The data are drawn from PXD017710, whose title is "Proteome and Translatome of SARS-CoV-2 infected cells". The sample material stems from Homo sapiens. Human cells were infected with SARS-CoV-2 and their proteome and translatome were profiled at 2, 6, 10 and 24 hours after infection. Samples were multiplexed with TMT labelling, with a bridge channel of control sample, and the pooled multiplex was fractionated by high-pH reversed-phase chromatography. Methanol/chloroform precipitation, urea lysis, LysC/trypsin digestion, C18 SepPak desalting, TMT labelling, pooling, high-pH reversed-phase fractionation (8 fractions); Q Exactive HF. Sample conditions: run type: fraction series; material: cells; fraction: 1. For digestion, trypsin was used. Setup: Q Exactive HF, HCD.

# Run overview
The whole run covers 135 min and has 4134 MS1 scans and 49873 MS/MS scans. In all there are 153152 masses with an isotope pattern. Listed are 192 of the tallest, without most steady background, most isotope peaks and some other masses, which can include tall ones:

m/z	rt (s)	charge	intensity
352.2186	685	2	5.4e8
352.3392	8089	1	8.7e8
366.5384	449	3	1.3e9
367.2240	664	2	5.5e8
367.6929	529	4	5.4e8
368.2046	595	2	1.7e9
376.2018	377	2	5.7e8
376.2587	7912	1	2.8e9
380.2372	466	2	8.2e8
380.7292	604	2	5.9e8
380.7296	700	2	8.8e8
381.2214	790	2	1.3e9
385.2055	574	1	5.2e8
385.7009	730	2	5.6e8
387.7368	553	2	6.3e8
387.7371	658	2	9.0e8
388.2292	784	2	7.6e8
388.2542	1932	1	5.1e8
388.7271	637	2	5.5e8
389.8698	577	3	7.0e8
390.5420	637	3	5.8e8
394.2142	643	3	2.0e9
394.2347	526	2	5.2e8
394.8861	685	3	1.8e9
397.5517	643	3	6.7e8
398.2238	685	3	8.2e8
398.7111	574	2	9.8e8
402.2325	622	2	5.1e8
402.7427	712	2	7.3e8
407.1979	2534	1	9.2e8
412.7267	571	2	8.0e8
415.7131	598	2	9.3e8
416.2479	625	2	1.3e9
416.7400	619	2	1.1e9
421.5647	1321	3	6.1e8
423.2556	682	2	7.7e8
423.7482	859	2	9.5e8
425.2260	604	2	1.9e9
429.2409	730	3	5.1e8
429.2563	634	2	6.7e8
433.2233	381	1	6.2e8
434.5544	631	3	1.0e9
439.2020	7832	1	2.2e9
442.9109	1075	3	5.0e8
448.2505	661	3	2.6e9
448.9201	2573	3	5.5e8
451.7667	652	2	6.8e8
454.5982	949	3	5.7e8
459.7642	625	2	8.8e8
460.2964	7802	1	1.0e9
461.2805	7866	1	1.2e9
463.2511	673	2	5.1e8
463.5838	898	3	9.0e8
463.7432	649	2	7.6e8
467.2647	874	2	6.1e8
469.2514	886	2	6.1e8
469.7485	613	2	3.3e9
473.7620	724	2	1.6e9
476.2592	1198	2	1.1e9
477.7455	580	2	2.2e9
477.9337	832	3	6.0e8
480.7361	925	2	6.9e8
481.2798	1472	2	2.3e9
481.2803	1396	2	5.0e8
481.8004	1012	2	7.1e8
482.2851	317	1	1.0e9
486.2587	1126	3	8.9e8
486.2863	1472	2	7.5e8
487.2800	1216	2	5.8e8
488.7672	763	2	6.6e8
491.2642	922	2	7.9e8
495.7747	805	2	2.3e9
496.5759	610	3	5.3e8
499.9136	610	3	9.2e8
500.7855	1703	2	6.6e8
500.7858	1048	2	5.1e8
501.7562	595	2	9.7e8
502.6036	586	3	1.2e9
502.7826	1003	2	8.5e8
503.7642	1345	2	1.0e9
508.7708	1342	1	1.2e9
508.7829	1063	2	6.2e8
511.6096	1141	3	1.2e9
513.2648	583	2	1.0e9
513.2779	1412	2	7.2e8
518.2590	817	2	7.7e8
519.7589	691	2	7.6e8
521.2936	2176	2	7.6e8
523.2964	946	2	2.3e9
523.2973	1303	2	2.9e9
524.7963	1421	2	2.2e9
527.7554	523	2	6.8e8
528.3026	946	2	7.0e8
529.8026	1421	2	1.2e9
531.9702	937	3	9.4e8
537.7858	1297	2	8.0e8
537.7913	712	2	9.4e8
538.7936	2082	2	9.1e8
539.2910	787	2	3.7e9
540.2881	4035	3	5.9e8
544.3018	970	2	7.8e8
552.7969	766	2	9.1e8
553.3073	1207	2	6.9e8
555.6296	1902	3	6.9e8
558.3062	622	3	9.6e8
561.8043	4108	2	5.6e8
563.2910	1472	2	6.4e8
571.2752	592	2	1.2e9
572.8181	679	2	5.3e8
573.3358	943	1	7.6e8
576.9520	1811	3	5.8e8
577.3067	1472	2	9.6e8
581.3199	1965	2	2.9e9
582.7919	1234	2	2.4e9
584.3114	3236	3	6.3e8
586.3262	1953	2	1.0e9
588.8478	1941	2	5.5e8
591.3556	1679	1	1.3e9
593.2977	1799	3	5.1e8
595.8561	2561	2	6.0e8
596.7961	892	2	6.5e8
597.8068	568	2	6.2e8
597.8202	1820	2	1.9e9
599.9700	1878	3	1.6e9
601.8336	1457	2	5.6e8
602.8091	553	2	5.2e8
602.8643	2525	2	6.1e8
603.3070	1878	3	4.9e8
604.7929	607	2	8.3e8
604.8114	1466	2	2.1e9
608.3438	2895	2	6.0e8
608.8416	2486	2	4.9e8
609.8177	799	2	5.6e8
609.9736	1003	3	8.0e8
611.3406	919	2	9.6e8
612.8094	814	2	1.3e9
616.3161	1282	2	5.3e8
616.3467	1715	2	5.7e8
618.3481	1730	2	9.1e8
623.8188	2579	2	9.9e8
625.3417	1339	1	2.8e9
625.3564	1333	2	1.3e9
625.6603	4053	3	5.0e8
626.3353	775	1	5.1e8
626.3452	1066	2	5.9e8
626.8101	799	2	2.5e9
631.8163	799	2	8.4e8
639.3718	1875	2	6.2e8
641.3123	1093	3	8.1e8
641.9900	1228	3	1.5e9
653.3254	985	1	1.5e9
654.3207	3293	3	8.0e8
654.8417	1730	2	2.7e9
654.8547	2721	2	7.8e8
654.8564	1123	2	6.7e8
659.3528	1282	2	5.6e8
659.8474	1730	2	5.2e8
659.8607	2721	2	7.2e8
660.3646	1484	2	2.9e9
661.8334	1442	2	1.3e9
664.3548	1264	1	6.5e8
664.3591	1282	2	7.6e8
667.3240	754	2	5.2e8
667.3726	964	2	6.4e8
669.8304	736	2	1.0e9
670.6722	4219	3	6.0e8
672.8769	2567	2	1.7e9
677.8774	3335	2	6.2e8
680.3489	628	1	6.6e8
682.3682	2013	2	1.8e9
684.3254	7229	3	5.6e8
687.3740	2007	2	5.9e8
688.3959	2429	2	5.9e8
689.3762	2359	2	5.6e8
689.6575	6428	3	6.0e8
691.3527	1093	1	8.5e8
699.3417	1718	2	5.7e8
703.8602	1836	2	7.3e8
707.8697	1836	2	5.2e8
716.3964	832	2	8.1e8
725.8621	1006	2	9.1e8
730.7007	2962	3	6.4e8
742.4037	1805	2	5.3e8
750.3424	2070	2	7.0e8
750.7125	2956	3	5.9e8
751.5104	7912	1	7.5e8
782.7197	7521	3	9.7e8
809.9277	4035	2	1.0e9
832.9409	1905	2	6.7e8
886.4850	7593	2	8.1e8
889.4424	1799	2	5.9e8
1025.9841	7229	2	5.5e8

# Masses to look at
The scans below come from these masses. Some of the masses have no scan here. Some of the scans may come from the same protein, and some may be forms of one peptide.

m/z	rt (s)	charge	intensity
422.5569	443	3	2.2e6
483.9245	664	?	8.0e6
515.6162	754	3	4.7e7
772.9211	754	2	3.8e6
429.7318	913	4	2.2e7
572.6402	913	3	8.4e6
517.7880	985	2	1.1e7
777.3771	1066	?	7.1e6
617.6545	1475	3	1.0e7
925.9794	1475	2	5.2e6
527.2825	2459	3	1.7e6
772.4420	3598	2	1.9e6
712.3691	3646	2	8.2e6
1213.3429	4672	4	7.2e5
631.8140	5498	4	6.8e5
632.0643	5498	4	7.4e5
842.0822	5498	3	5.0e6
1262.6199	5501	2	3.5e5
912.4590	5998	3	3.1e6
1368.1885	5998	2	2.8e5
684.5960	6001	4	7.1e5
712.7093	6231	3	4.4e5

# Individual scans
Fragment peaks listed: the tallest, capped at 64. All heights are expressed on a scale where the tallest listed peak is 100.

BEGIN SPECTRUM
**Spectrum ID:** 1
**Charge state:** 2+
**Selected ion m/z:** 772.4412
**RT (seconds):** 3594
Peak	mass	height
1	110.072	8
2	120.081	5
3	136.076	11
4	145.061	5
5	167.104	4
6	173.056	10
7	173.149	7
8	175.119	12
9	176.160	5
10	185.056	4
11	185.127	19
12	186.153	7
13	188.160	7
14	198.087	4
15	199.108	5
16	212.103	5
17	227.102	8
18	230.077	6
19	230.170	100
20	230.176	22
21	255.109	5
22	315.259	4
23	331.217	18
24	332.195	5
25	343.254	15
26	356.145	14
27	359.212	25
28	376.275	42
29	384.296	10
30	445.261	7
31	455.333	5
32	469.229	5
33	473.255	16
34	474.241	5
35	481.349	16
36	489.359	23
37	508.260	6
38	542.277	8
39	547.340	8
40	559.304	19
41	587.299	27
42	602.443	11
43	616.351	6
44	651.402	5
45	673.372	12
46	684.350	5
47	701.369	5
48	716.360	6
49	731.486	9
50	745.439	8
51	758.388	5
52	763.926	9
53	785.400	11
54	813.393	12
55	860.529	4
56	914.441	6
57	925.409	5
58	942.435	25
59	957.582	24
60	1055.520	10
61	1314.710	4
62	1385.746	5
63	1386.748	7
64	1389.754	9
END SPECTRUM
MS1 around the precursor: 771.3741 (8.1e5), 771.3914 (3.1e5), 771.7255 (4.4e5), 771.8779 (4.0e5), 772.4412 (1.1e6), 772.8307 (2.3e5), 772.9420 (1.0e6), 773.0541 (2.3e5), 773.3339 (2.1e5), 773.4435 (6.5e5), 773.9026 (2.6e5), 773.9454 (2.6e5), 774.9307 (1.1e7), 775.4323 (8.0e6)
Fragment assignments: intact tag = 230.170, y1 = 376.275, b3 = 587.299, b6 = 942.435, b1 = 359.212, y6 = 957.582, y2 = 489.359, a3 = 559.304, a1 = 331.217, b2 = 473.255, internal-PEE = 356.145, b5 = 813.393, y3 = 602.443, a5 = 785.400, b7 = 1055.520, y4 = 731.486, p-NH3^2 = 763.926, a2 = 445.261, a6 = 914.441, internal-PEEI = 469.229, b6-NH3 = 925.409, b4 = 684.350, y5 = 860.529
First choice: [TMT6plex]-ENNPEEILK[TMT6plex]
Certainty: near certain, 99%
Source protein: Methyltransferase HEMK2 (HEMK2, Q9Y5N5)

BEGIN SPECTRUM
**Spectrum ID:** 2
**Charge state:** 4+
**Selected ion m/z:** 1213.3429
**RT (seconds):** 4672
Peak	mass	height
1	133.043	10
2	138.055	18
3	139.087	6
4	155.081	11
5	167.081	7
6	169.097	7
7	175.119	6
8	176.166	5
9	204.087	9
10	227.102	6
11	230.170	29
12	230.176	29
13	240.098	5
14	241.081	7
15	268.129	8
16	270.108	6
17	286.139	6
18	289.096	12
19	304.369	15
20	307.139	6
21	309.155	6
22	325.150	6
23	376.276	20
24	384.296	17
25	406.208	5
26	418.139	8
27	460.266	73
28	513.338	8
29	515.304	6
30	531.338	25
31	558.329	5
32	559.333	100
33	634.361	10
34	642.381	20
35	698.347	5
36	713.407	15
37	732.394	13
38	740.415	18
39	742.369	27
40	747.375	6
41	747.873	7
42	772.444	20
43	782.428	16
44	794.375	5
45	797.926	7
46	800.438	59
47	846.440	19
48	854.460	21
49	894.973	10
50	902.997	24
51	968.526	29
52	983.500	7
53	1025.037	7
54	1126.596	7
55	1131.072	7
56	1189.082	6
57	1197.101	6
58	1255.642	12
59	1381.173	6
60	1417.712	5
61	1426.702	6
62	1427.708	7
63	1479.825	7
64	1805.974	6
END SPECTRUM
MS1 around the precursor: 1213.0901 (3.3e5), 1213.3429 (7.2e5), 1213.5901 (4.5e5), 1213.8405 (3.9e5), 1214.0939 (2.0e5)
Fragment assignments: b3 = 559.333, b2 = 460.266, b6 = 800.438, b8 = 968.526, intact tag = 230.170, a3 = 531.338, a6 = 772.444, y1 = 376.276, y5 = 846.440, b6-H2O = 782.428, b5 = 713.407, y8^2 = 732.394, internal-C[Carbamidomethyl]Q = 289.096, b11 = 1255.642, internal-PG = 155.081, y11^2 = 894.973, Imm-C(cam) = 133.043, y3 = 634.361, internal-C[Carbamidomethyl]QE = 418.139, y15^2 = 1131.072, internal-PA = 169.097, b13+i = 1427.708, b10 = 1126.596, internal-EP = 227.102, b13 = 1426.702
First choice: [TMT6plex]-TEVPGSPAGTEGNC[Carbamidomethyl]QEATGP[Oxidation]STVDTQNEPLDMK[TMT6plex]EPDEEK[TMT6plex] at M+2
Certainty: likely, 75%
Other possibilities: [TMT6plex]-TEVPGSPAGTEGNC[Carbamidomethyl]QEATGPSTVDTQNEPLDM[Oxidation]K[TMT6plex]EPDEEK[TMT6plex] at M+2 (long shot, 10%); none of these (long shot, 15%)
Source protein: Leucine-rich repeat flightless-interacting protein 1 (LRRFIP1, Q32MZ4)

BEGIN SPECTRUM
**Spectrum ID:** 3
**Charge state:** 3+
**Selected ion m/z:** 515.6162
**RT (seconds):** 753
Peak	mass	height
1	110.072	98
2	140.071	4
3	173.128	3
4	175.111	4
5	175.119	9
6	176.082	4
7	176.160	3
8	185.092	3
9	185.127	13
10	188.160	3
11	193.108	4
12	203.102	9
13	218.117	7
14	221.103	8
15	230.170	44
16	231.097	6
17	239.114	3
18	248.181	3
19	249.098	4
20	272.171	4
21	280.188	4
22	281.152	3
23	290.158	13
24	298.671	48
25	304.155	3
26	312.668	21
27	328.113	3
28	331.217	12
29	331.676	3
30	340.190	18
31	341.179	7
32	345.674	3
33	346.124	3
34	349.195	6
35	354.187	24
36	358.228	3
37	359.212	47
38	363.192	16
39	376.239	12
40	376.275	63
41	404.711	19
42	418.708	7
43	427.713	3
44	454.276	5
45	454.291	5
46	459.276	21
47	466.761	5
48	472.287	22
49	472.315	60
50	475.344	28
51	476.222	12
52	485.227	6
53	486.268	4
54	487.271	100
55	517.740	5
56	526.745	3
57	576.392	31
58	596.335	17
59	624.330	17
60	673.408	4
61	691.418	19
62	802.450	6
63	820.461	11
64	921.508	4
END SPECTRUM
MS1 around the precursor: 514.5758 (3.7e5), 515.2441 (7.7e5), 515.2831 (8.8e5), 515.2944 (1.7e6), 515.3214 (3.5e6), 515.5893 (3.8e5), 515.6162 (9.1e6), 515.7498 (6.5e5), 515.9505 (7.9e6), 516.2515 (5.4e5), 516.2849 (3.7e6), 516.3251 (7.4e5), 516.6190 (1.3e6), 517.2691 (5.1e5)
Fragment assignments: b2 = 487.271, Imm-H = 110.072, y1 = 376.275, b1 = 359.212, intact tag = 230.170, y3 = 576.392, y2 = 475.344, b4-H2O^2 = 354.187, b3^2 = 312.668, a2 = 459.276, y4 = 691.418, a3 = 596.335, b3 = 624.330, b4^2 = 363.192, a1 = 331.217, b6-H2O^2 = 476.222, y5 = 820.461, internal-TE-CO = 203.102, internal-HT-H2O = 221.103, b5-H2O^2 = 418.708, b6^2 = 485.227, internal-TE = 231.097, y5-H2O = 802.450, y3-NH3^2 = 280.188, y6 = 921.508, y4-H2O = 673.408, internal-TED = 346.124, b5^2 = 427.713, internal-HT = 239.114, b7-H2O^2 = 526.745, internal-TED-H2O = 328.113, b3-NH3^2 = 304.155
First choice: [TMT6plex]-EQHTEDTVK[TMT6plex]
Certainty: near certain, 99%
Source protein: Leucine-rich repeat flightless-interacting protein 1 (LRRFIP1, Q32MZ4)

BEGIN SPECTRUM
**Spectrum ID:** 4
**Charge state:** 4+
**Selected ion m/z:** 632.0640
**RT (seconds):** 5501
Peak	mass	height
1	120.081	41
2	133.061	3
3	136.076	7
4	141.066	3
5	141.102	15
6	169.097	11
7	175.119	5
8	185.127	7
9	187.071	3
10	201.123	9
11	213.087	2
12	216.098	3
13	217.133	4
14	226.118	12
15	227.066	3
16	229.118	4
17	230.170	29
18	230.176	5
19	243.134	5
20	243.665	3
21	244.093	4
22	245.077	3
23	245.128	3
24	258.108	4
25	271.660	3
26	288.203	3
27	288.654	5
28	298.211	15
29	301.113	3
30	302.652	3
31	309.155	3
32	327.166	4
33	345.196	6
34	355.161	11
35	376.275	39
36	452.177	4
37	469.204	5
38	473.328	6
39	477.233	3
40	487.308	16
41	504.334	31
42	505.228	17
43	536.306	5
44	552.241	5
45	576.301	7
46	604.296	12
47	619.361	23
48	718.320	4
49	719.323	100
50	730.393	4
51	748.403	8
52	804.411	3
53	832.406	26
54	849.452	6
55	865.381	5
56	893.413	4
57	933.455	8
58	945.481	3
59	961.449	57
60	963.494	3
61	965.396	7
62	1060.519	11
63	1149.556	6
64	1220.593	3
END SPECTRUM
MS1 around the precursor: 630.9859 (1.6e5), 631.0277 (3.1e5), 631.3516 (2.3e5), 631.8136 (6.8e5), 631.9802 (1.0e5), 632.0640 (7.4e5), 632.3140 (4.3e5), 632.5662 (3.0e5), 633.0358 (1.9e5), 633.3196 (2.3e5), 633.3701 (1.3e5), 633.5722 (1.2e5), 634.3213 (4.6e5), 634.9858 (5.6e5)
Fragment assignments: b4 = 719.323, b6 = 961.449, Imm-F = 120.081, y1 = 376.275, y2 = 504.334, intact tag = 230.170, b5 = 832.406, y3 = 619.361, b2 = 505.228, y2-NH3 = 487.308, internal-PA-CO = 141.102, b3 = 604.296, internal-PAG = 226.118, internal-PA = 169.097, b7 = 1060.519, internal-PAGE = 355.161, internal-DI-CO = 201.123, y4 = 748.403, a6 = 933.455, a3 = 576.301, b1 = 345.196, y5 = 849.452, y8 = 1149.556, internal-IE = 243.134, internal-PAGEN = 469.204, internal-DI = 229.118, internal-FP-CO = 217.133, internal-AGE = 258.108, internal-EN = 244.093, y4-H2O = 730.393, y9 = 1220.593, a2 = 477.233, internal-ED-H2O = 227.066, y6 = 963.494, internal-GE = 187.071, internal-GEN = 301.113, internal-ED = 245.077, internal-NT = 216.098, internal-FP = 245.128, y6-H2O = 945.481, a5 = 804.411
First choice: [TMT6plex]-DC[Carbamidomethyl]VDIEVFPAGENTEDQK[TMT6plex] at M+1
Certainty: near certain, 99%
Source protein: Leucine-rich repeat flightless-interacting protein 1 (LRRFIP1, Q32MZ4)

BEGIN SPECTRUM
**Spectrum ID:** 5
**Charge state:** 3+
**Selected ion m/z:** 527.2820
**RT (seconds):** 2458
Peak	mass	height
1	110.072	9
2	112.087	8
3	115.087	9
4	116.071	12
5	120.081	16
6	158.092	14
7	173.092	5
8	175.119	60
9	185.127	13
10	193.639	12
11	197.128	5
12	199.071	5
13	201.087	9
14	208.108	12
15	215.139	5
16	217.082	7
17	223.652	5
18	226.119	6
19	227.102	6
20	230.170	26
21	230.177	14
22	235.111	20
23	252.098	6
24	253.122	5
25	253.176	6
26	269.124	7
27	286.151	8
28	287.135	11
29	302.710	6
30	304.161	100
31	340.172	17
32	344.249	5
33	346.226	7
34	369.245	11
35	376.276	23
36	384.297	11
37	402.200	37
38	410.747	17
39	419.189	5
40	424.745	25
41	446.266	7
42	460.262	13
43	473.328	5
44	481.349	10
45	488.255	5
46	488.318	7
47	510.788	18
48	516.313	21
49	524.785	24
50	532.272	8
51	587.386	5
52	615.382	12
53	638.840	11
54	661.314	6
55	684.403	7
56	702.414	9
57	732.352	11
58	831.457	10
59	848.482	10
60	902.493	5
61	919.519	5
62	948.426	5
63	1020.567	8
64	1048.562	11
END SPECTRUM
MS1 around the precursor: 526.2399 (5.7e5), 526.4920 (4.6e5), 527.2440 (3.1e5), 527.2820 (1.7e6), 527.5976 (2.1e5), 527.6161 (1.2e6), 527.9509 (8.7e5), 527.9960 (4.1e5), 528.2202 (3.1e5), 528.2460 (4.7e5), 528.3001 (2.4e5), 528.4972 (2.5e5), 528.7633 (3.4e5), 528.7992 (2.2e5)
Fragment assignments: y2 = 304.161, y1 = 175.119, intact tag = 230.170, b5^2 = 424.745, b7^2 = 524.785, b2-NH3 = 516.313, Imm-F = 120.081, y1-NH3 = 158.092, b6^2 = 460.262, b3-NH3 = 615.382, b1^2 = 193.639, y2-NH3 = 287.135, b9^2 = 638.840, b7 = 1048.562, y6 = 732.352, b5-NH3 = 831.457, b5 = 848.482, b4-NH3 = 702.414, internal-EA = 201.087, y4 = 532.272, y2-H2O = 286.151, Imm-R-NH3 = 112.087, a7 = 1020.567, internal-SE = 217.082, y5 = 661.314, internal-EA-CO = 173.092, b6 = 919.519, y3 = 419.189, internal-SE-H2O = 199.071, y8 = 948.426, b6-NH3 = 902.493
First choice: [TMT6plex]-RFVSEAELDER
Certainty: near certain, 99%
Source protein: PSME3-interacting protein (PSME3IP1, Q9GZU8)

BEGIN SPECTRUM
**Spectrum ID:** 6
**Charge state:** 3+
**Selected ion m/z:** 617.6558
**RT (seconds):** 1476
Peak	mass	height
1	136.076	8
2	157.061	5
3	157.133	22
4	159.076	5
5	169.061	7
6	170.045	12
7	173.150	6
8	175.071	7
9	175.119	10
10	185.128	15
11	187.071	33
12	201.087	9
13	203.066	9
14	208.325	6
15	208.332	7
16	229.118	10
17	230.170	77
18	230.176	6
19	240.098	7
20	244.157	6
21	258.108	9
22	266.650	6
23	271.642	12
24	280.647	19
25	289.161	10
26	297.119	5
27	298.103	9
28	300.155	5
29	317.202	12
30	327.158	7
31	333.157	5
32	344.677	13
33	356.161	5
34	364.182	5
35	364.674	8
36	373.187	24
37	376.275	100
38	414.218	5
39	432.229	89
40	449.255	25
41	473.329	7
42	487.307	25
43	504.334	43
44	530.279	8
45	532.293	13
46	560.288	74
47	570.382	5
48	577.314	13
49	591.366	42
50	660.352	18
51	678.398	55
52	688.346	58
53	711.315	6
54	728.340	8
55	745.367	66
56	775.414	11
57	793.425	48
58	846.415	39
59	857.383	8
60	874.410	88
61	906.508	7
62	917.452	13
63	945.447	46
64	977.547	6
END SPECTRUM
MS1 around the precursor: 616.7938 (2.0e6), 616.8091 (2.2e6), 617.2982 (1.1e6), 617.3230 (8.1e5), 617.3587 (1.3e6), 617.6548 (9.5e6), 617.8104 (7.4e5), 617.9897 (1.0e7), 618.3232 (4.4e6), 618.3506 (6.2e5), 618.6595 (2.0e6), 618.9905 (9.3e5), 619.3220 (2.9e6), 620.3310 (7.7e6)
Fragment assignments: y1 = 376.275, b2 = 432.229, b6 = 874.410, intact tag = 230.170, b3 = 560.288, b5 = 745.367, b4 = 688.346, y4 = 678.398, y5 = 793.425, b7 = 945.447, y2 = 504.334, y3 = 591.366, a6 = 846.415, internal-GE = 187.071, y2-NH3 = 487.307, internal-AL-CO = 157.133, a4 = 660.352, internal-AL = 185.128, a7 = 917.452, a3 = 532.293, b1 = 317.202, y5-H2O = 775.414, internal-LD = 229.118, internal-EA = 201.087, internal-GEA = 258.108, internal-DS = 203.066, b5-NH3 = 728.340, b6-NH3 = 857.383, internal-GE-H2O = 169.061, y6 = 906.508, internal-SS = 175.071, internal-GEA-H2O = 240.098, y2-NH3^2 = 244.157, y7 = 977.547, internal-ALD = 300.155, internal-SS-H2O = 157.061, internal-GE-CO = 159.076, b2-H2O = 414.218
First choice: [TMT6plex]-SDQQGEALDSSQK[TMT6plex]
Certainty: near certain, 99%
Source protein: Leucine-rich repeat flightless-interacting protein 1 (LRRFIP1, Q32MZ4)

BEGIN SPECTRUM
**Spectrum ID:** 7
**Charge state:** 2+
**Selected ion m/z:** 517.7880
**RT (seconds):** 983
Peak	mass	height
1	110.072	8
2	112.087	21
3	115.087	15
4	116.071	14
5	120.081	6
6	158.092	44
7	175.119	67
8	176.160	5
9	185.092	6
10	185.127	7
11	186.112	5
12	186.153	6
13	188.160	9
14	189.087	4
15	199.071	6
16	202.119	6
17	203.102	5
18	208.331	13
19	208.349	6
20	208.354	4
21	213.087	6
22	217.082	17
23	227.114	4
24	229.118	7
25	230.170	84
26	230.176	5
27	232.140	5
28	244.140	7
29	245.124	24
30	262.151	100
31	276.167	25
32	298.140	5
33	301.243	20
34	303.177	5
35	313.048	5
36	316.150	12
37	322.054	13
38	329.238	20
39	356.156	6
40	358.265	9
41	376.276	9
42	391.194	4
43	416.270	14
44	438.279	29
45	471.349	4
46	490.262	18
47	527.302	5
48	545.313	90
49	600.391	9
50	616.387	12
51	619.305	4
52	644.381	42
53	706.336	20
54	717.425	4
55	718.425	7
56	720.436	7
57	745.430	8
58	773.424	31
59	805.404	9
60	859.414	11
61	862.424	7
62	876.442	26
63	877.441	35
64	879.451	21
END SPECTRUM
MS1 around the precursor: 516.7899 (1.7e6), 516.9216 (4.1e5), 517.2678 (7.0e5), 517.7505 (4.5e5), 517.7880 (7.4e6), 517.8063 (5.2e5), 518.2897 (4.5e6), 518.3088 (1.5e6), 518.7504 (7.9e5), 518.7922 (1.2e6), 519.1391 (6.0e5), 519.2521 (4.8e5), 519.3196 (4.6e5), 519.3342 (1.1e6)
Fragment assignments: y2 = 262.151, b3 = 545.313, intact tag = 230.170, y1 = 175.119, y1-NH3 = 158.092, b4 = 644.381, b5 = 773.424, y2-NH3 = 245.124, Imm-R-NH3 = 112.087, a1 = 301.243, y6 = 706.336, b1 = 329.238, y4 = 490.262, internal-SE = 217.082, b2 = 416.270, internal-SEV = 316.150, a4 = 616.387, a5 = 745.430, y2-H2O = 244.140, internal-EV = 229.118, internal-SE-H2O = 199.071, internal-SEV-H2O = 298.140, b3-H2O = 527.302, internal-SE-CO = 189.087, y5 = 619.305, y3 = 391.194
First choice: [TMT6plex]-VSEVESR
Certainty: near certain, 99%
Source protein: Exportin-4 (XPO4, Q9C0E2)

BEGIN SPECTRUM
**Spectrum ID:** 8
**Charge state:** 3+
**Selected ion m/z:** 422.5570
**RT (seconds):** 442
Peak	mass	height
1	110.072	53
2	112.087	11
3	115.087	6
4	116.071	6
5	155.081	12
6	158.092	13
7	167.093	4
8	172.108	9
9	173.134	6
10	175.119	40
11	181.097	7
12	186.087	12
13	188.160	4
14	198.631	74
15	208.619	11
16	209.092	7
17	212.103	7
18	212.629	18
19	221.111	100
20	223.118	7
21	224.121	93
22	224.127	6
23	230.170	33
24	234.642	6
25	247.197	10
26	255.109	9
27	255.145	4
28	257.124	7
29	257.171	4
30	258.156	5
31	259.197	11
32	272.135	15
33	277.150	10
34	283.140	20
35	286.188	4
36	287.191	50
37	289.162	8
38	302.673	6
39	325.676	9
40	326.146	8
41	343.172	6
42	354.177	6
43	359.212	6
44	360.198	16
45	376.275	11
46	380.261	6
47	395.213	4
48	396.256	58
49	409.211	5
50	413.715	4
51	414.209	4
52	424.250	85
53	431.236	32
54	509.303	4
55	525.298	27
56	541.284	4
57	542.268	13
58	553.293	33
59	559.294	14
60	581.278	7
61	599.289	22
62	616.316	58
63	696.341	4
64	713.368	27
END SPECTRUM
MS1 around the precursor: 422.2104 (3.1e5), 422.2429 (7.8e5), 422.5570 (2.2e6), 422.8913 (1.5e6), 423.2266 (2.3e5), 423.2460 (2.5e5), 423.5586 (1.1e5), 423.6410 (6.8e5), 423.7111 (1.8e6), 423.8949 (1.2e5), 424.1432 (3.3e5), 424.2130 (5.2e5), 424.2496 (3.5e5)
Fragment assignments: b2 = 424.250, y6 = 616.316, a2 = 396.256, Imm-H = 110.072, b1 = 287.191, y1 = 175.119, b3 = 553.293, intact tag = 230.170, y4 = 431.236, y7 = 713.368, a3 = 525.298, y6-NH3 = 599.289, internal-PGQ = 283.140, b2^2 = 212.629, y3 = 360.198, y2-NH3 = 272.135, y5 = 559.294, y5-NH3 = 542.268, y1-NH3 = 158.092, internal-PG = 155.081, internal-GQ = 186.087, a1 = 259.197, Imm-R-NH3 = 112.087, b3^2 = 277.150, b4^2 = 325.676, y2 = 289.162, internal-GQA = 257.124, internal-PGQA = 354.177, y3-NH3 = 343.172, b6-H2O^2 = 409.211, y7-NH3 = 696.341, y4-NH3 = 414.209
First choice: [TMT6plex]-GHEPGQAANR
Certainty: near certain, 99%
Source protein: Exportin-4 (XPO4, Q9C0E2)

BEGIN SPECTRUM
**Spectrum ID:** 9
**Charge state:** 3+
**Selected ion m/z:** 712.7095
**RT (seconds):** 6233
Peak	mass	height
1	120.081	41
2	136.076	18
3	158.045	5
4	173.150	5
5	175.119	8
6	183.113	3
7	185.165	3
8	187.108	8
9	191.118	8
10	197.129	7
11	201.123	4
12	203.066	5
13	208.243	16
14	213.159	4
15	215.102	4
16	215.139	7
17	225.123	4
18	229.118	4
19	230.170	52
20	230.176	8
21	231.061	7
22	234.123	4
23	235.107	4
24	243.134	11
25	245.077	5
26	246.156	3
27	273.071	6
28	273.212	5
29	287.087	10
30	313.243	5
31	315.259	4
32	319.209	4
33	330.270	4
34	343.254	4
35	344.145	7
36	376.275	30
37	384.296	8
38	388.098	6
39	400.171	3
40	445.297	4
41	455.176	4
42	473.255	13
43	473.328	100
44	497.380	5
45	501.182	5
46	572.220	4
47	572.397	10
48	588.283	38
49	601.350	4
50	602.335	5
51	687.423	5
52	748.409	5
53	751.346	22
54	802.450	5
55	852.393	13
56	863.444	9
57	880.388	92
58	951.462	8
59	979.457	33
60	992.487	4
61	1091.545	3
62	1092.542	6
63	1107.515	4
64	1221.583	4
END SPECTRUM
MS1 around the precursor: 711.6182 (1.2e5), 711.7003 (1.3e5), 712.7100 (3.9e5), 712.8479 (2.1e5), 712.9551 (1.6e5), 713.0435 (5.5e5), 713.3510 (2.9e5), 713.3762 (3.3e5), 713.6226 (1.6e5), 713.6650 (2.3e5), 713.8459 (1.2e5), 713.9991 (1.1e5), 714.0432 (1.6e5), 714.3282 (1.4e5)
Fragment assignments: y2 = 473.328, b6 = 880.388, intact tag = 230.170, b4 = 588.283, b7 = 979.457, y1 = 376.275, b5 = 751.346, Imm-Y = 136.076, b3 = 473.255, a6 = 852.393, internal-LE = 243.134, y3 = 572.397, internal-DV-CO = 187.108, a7 = 951.462, internal-VP = 197.129, internal-LE-CO = 215.139, internal-DD = 231.061, internal-LDD = 344.145, b8 = 1092.542, internal-DD-CO = 203.066, y4 = 687.423, a1 = 273.212, y5 = 802.450, internal-LE-H2O = 225.123, b9 = 1221.583, internal-DV = 215.102, internal-EV-CO = 201.123, internal-EV = 229.118, internal-VL = 213.159, internal-VL-CO = 185.165
First choice: [TMT6plex]-AGDDYEVLELDDVPK[TMT6plex]
Certainty: near certain, 99%
Source protein: E3 ubiquitin-protein ligase Praja-2 (PJA2, O43164)

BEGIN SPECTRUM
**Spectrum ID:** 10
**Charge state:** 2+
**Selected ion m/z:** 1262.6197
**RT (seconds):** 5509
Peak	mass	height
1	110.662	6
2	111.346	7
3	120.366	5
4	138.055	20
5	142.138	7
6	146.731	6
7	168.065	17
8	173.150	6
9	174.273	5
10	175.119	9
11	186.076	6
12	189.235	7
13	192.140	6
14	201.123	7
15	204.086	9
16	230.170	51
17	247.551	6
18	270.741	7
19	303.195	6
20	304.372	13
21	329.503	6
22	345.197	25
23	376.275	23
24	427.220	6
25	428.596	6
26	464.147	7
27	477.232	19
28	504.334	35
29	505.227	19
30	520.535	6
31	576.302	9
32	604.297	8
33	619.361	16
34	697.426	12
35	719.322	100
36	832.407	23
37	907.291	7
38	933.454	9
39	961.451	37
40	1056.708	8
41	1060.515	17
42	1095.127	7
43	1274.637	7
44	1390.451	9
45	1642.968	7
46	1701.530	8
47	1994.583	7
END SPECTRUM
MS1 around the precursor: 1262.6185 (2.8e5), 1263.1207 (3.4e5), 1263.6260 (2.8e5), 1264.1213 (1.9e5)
Fragment assignments: b4 = 719.322, intact tag = 230.170, b6 = 961.451, y2 = 504.334, b1 = 345.197, b5 = 832.407, y1 = 376.275, b2 = 505.227, a2 = 477.232, b7 = 1060.515, y3 = 619.361, a6 = 933.454, a3 = 576.302, b3 = 604.297
First choice: [TMT6plex]-DC[Carbamidomethyl]VDIEVFPAGENTEDQK[TMT6plex]
Certainty: near certain, 99%
Source protein: Leucine-rich repeat flightless-interacting protein 1 (LRRFIP1, Q32MZ4)

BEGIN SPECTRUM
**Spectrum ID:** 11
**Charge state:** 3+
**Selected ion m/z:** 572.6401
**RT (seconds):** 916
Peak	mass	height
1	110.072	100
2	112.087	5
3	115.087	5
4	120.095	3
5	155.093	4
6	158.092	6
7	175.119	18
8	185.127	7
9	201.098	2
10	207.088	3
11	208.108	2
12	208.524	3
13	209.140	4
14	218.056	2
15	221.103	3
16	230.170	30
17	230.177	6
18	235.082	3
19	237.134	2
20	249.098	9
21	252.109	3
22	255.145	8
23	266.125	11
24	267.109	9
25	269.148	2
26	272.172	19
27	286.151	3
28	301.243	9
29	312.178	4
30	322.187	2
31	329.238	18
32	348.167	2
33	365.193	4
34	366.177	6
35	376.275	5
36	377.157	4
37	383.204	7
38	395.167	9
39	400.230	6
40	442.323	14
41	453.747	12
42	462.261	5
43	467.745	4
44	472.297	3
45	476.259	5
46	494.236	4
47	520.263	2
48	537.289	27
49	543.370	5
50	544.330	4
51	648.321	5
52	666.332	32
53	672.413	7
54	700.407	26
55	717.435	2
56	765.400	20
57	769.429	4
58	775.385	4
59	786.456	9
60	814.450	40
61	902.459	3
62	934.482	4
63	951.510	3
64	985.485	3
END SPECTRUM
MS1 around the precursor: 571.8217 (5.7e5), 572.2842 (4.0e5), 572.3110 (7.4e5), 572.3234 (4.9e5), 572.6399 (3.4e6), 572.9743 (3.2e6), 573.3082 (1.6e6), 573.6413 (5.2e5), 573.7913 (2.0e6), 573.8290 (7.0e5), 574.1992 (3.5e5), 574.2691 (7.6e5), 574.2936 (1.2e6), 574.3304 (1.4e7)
Fragment assignments: Imm-H = 110.072, b5 = 814.450, y5 = 666.332, intact tag = 230.170, y4 = 537.289, b4 = 700.407, y6 = 765.400, y2 = 272.172, b1 = 329.238, y1 = 175.119, b2 = 442.323, internal-HQ = 266.125, a5 = 786.456, internal-EH = 267.109, a1 = 301.243, internal-EH-H2O = 249.098, internal-EHQ = 395.167, y2-NH3 = 255.145, y6^2 = 383.204, a4 = 672.413, internal-HVE = 366.177, y1-NH3 = 158.092, y3 = 400.230, Imm-R-NH3 = 112.087, y5-H2O = 648.321, a3 = 543.370, b6^2 = 476.259, internal-EHQ-H2O = 377.157, internal-HV-CO = 209.140, b6-NH3^2 = 467.745, internal-VEHQ = 494.236, b6-NH3 = 934.482, internal-NH = 252.109, y7 = 902.459, b6 = 951.510, y4^2 = 269.148, internal-HV = 237.134, internal-HVE-H2O = 348.167, y4-NH3 = 520.263
First choice: [TMT6plex]-VLEENHVEHQPR
Certainty: near certain, 99%
Source protein: Oxysterol-binding protein-related protein 3 (OSBPL3, Q9H4L5)

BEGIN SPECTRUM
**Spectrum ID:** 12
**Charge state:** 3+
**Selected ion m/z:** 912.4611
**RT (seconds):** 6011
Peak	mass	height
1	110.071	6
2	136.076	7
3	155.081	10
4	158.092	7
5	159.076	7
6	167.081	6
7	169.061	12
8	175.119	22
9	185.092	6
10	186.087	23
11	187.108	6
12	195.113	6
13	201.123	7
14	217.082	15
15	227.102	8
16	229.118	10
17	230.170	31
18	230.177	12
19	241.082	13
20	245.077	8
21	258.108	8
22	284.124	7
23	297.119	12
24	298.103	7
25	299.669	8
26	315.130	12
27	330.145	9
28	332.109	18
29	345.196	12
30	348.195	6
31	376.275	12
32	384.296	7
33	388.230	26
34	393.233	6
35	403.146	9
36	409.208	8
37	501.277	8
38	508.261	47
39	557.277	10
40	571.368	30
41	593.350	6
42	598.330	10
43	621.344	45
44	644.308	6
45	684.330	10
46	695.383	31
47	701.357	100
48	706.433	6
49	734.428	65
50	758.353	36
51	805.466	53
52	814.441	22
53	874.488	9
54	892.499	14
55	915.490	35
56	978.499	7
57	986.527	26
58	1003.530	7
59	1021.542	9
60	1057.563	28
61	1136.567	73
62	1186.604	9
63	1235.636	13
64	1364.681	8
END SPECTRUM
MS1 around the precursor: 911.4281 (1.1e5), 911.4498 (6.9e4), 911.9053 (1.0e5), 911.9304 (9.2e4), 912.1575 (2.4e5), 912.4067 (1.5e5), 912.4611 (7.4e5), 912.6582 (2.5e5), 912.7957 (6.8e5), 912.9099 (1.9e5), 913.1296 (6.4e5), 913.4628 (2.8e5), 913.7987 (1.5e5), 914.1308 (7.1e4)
Fragment assignments: y7 = 701.357, b8 = 1136.567, b4 = 734.428, b5 = 805.466, b2 = 508.261, b3 = 621.344, y9 = 915.490, intact tag = 230.170, y11 = 1057.563, y4 = 388.230, y10 = 986.527, internal-GQ = 186.087, y1 = 175.119, y8 = 814.441, internal-SED = 332.109, internal-SE = 217.082, b6 = 892.499, b9 = 1235.636, internal-EGQ = 315.130, internal-EGQ-H2O = 297.119, internal-DI = 229.118, y7-NH3 = 684.330, b7 = 1021.542, y12 = 1186.604, b6-H2O = 874.488, internal-ASED = 403.146, b10 = 1364.681, internal-ED = 245.077, internal-QE = 258.108, Imm-Y = 136.076, internal-DI-CO = 201.123, b7-H2O = 1003.530, internal-AS = 159.076, y1-NH3 = 158.092, a4 = 706.433, a3 = 593.350, b1 = 393.233, internal-PS-H2O = 167.081, internal-PS = 185.092
First choice: [TMT6plex]-YDILASEDVEGQEAATLPSEGGVR
Certainty: near certain, 99%
Source protein: CD2 antigen cytoplasmic tail-binding protein 2 (CD2BP2, O95400)

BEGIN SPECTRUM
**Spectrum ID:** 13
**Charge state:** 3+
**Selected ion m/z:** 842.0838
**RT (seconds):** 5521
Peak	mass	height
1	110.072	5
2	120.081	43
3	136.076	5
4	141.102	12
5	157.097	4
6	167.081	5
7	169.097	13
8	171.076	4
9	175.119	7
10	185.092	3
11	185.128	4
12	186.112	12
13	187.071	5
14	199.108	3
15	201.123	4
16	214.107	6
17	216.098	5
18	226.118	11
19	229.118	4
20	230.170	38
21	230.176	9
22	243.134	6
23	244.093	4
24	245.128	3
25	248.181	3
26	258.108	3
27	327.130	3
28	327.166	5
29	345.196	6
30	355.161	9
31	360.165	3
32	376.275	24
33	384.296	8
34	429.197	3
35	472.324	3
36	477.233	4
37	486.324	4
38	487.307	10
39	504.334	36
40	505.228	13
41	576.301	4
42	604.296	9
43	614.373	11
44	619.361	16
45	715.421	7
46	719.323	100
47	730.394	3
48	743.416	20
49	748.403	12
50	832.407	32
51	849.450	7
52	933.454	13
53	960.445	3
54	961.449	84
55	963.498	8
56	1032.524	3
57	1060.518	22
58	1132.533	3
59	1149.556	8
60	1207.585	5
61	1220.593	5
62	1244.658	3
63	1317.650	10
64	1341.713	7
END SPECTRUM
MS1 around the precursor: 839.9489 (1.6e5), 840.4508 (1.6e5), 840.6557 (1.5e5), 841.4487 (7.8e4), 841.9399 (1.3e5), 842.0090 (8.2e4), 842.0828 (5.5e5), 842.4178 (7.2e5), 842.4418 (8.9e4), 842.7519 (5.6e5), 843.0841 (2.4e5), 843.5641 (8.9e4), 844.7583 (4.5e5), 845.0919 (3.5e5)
The same neutral mass as scan 10, in a different charge state and at about the same time. Shared peaks include that scan's b3, b4, b5, b6, b7, y1, y2 and y3.
Fragment assignments: b4 = 719.323, b6 = 961.449, Imm-F = 120.081, intact tag = 230.170, y2 = 504.334, b5 = 832.407, y1 = 376.275, b7 = 1060.518, y3 = 619.361, internal-PA = 169.097, b2 = 505.228, a6 = 933.454, internal-PA-CO = 141.102, y4 = 748.403, internal-PAG = 226.118, y2-NH3 = 487.307, y10 = 1317.650, b3 = 604.296, internal-PAGE = 355.161, y6 = 963.498, y8 = 1149.556, y5 = 849.450, b1 = 345.196, internal-IE = 243.134, b8 = 1207.585, y9 = 1220.593, internal-GE = 187.071, internal-NT = 216.098, internal-DI-CO = 201.123, a3 = 576.301, internal-EN = 244.093, a2 = 477.233, y2-H2O = 486.324, internal-DI = 229.118, a7 = 1032.524, internal-AGE = 258.108, internal-FP = 245.128, y4-H2O = 730.394, y8-NH3 = 1132.533
First choice: [TMT6plex]-DC[Carbamidomethyl]VDIEVFPAGENTEDQK[TMT6plex]
Certainty: near certain, 99%
Source protein: Leucine-rich repeat flightless-interacting protein 1 (LRRFIP1, Q32MZ4)

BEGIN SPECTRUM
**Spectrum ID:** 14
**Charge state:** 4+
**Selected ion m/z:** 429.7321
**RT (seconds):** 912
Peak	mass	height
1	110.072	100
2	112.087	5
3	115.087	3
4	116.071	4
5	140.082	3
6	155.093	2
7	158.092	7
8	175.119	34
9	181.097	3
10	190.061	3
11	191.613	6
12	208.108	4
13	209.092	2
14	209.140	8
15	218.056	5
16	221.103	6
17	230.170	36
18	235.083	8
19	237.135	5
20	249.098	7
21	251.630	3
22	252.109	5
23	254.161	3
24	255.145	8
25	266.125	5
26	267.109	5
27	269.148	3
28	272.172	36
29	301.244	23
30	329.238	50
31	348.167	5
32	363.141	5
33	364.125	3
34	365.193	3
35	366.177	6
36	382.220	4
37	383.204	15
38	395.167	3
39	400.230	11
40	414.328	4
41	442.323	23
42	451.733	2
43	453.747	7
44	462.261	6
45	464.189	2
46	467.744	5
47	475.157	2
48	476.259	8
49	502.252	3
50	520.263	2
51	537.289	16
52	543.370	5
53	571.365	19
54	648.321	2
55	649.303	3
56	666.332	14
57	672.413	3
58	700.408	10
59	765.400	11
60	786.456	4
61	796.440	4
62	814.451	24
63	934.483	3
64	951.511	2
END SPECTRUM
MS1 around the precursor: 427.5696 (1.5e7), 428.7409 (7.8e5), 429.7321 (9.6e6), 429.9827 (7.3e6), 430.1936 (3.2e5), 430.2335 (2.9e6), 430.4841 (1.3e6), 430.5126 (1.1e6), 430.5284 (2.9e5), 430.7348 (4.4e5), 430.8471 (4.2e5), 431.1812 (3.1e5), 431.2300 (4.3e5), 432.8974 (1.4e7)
Same neutral mass as scan 11, in a different charge state and at about the same time. The peaks in common include that scan's y1, y2, y3, y4, y4^2, y5, y6 and y6^2.
Fragment assignments: Imm-H = 110.072, b1 = 329.238, y2 = 272.172, intact tag = 230.170, y1 = 175.119, b5 = 814.451, b2 = 442.323, a1 = 301.244, b3 = 571.365, y4 = 537.289, y6^2 = 383.204, y5 = 666.332, y3 = 400.230, y6 = 765.400, b4 = 700.408, y2-NH3 = 255.145, b6^2 = 476.259, internal-HV-CO = 209.140, y1-NH3 = 158.092, internal-EH-H2O = 249.098, internal-HVE = 366.177, internal-EH = 267.109, internal-HQ = 266.125, b6-NH3^2 = 467.744, internal-NH = 252.109, internal-HVE-H2O = 348.167, Imm-R-NH3 = 112.087, internal-HV = 237.135, a3 = 543.370, y3-H2O = 382.220, a5 = 786.456, a2 = 414.328, b5-H2O = 796.440, y4^2 = 269.148, a4 = 672.413, b6-NH3 = 934.483, y2-H2O = 254.161, internal-EHQ = 395.167, y5-NH3 = 649.303, b6 = 951.511, y4-NH3 = 520.263, y5-H2O = 648.321, y7^2 = 451.733
First choice: [TMT6plex]-VLEENHVEHQPR
Certainty: near certain, 99%
Source protein: Oxysterol-binding protein-related protein 3 (OSBPL3, Q9H4L5)

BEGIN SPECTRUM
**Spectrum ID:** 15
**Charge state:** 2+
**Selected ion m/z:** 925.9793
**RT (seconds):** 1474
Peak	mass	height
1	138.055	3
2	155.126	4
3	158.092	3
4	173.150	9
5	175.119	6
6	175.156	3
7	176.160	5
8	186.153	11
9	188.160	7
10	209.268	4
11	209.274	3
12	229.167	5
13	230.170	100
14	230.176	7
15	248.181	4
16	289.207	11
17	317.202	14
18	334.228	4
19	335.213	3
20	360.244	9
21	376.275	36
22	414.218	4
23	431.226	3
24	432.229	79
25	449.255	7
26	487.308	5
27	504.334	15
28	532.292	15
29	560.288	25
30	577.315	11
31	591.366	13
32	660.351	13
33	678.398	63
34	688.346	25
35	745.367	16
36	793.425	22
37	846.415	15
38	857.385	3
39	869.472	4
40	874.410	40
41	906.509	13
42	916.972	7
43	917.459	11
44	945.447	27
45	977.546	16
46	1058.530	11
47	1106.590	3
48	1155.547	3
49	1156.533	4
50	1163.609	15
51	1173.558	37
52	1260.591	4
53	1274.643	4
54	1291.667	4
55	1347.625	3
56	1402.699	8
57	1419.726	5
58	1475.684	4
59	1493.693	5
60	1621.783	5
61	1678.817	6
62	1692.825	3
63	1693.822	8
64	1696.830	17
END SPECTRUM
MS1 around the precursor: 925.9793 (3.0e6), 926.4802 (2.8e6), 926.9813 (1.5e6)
Same neutral mass as scan 6, in a different charge state and at about the same time. Shared peaks include scan 6's b7, y1, y2, y3, y4, y5, y6 and y7.
Fragment assignments: intact tag = 230.170, b2 = 432.229, y4 = 678.398, b6 = 874.410, b9 = 1173.558, y1 = 376.275, b7 = 945.447, b3 = 560.288, b4 = 688.346, y5 = 793.425, b5 = 745.367, y7 = 977.546, a6 = 846.415, a3 = 532.292, y2 = 504.334, y9 = 1163.609, b1 = 317.202, y3 = 591.366, a4 = 660.351, y6 = 906.509, b8 = 1058.530, a1 = 289.207, p-NH3^2 = 917.459, y11-NH3 = 1402.699, p-H2O^2 = 916.972, y2-NH3 = 487.308, y11 = 1419.726, b2-H2O = 414.218, y10 = 1291.667, b9-NH3 = 1156.533, b10 = 1260.591, y10-NH3 = 1274.643, b12 = 1475.684, b11 = 1347.625, b9-H2O = 1155.547, b6-NH3 = 857.385, y8 = 1106.590
First choice: [TMT6plex]-SDQQGEALDSSQK[TMT6plex]
Certainty: near certain, 99%
Source protein: Leucine-rich repeat flightless-interacting protein 1 (LRRFIP1, Q32MZ4)

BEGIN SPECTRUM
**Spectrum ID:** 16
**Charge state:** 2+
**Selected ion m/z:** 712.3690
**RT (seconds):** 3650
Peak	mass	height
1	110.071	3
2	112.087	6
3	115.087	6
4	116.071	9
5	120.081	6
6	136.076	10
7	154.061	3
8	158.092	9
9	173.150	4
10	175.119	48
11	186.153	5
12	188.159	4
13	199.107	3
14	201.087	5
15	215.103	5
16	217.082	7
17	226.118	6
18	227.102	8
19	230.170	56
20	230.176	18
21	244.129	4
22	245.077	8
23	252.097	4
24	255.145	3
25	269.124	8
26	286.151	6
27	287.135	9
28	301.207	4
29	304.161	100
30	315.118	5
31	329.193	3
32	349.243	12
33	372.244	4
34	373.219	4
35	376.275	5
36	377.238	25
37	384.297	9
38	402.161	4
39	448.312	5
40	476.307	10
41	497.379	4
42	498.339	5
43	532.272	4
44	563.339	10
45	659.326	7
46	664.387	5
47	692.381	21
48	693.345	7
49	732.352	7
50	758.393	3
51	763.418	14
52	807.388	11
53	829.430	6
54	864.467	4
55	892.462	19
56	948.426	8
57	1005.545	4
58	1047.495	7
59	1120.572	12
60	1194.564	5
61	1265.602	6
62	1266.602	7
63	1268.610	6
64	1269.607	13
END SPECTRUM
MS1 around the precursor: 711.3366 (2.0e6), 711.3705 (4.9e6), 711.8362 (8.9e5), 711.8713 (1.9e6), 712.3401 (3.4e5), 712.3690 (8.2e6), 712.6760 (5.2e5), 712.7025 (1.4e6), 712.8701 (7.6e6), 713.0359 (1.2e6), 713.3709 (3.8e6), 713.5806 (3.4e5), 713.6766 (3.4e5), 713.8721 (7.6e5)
Relative to scan 5, the neutral mass is about 156.10 Da lighter. The peaks in common include that scan's y1, y2, y4, y6 and y8. Moved by the same mass: that scan's b5 to 692.381 (b4 here), b6 to 763.418 (b5 here), b7 to 892.462 (b6 here).
Fragment assignments: y2 = 304.161, intact tag = 230.170, y1 = 175.119, b1 = 377.238, b4 = 692.381, b6 = 892.462, b5 = 763.418, b8 = 1120.572, a1 = 349.243, b3 = 563.339, b2 = 476.307, y1-NH3 = 158.092, y2-NH3 = 287.135, internal-DE = 245.077, y8 = 948.426, internal-SE = 217.082, y6 = 732.352, y9 = 1047.495, y2-H2O = 286.151, Imm-R-NH3 = 112.087, Imm-F = 120.081, a4 = 664.387, a2 = 448.312, internal-EA = 201.087, a6 = 864.467, y4 = 532.272, b7 = 1005.545, y3-NH3 = 402.161
First choice: [TMT6plex]-FVSEAELDER
Certainty: near certain, 99%
Source protein: PSME3-interacting protein (PSME3IP1, Q9GZU8)

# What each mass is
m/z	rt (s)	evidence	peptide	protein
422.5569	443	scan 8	[TMT6plex]-GHEPGQAANR	XPO4
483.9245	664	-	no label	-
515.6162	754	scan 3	[TMT6plex]-EQHTEDTVK[TMT6plex]	LRRFIP1
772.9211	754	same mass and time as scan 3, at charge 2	[TMT6plex]-EQHTEDTVK[TMT6plex]	LRRFIP1
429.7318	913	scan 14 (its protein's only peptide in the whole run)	[TMT6plex]-VLEENHVEHQPR	OSBPL3 (rests on one peptide)
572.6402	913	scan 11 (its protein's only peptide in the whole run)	[TMT6plex]-VLEENHVEHQPR	OSBPL3 (rests on one peptide)
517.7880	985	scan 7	[TMT6plex]-VSEVESR	XPO4
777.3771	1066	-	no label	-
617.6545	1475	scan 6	[TMT6plex]-SDQQGEALDSSQK[TMT6plex]	LRRFIP1
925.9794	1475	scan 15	[TMT6plex]-SDQQGEALDSSQK[TMT6plex]	LRRFIP1
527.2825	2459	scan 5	[TMT6plex]-RFVSEAELDER	PSME3IP1
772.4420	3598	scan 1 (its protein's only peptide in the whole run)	[TMT6plex]-ENNPEEILK[TMT6plex]	HEMK2 (rests on one peptide)
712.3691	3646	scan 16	[TMT6plex]-FVSEAELDER	PSME3IP1
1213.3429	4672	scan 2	[TMT6plex]-TEVPGSPAGTEGNC[Carbamidomethyl]QEATGP[Oxidation]STVDTQNEPLDMK[TMT6plex]EPDEEK[TMT6plex] at M+2 (site uncertain)	LRRFIP1
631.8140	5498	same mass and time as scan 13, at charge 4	[TMT6plex]-DC[Carbamidomethyl]VDIEVFPAGENTEDQK[TMT6plex]	LRRFIP1
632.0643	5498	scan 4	[TMT6plex]-DC[Carbamidomethyl]VDIEVFPAGENTEDQK[TMT6plex] at M+1	LRRFIP1
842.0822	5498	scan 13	[TMT6plex]-DC[Carbamidomethyl]VDIEVFPAGENTEDQK[TMT6plex]	LRRFIP1
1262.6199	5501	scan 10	[TMT6plex]-DC[Carbamidomethyl]VDIEVFPAGENTEDQK[TMT6plex]	LRRFIP1
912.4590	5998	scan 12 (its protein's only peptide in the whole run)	[TMT6plex]-YDILASEDVEGQEAATLPSEGGVR	CD2BP2 (rests on one peptide)
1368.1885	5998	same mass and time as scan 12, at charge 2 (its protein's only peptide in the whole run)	[TMT6plex]-YDILASEDVEGQEAATLPSEGGVR	CD2BP2 (rests on one peptide)
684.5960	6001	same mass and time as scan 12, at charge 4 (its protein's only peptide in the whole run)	[TMT6plex]-YDILASEDVEGQEAATLPSEGGVR	CD2BP2 (rests on one peptide)
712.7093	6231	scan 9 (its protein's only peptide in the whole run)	[TMT6plex]-AGDDYEVLELDDVPK[TMT6plex]	PJA2 (rests on one peptide)

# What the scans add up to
- Scans 2, 3, 4, 6, 10, 13 and 15: 4 peptides of Leucine-rich repeat flightless-interacting protein 1 (LRRFIP1, Q32MZ4). These scans cover residues 324-350 and 516-567 of its 808 residues.
- Scans 5 and 16: 2 peptides of PSME3-interacting protein (PSME3IP1, Q9GZU8). These scans cover residues 14-24 of its 254 residues.
- Scans 7 and 8: 2 peptides of Exportin-4 (XPO4, Q9C0E2). These scans cover residues 614-620 and 938-947 of its 1151 residues.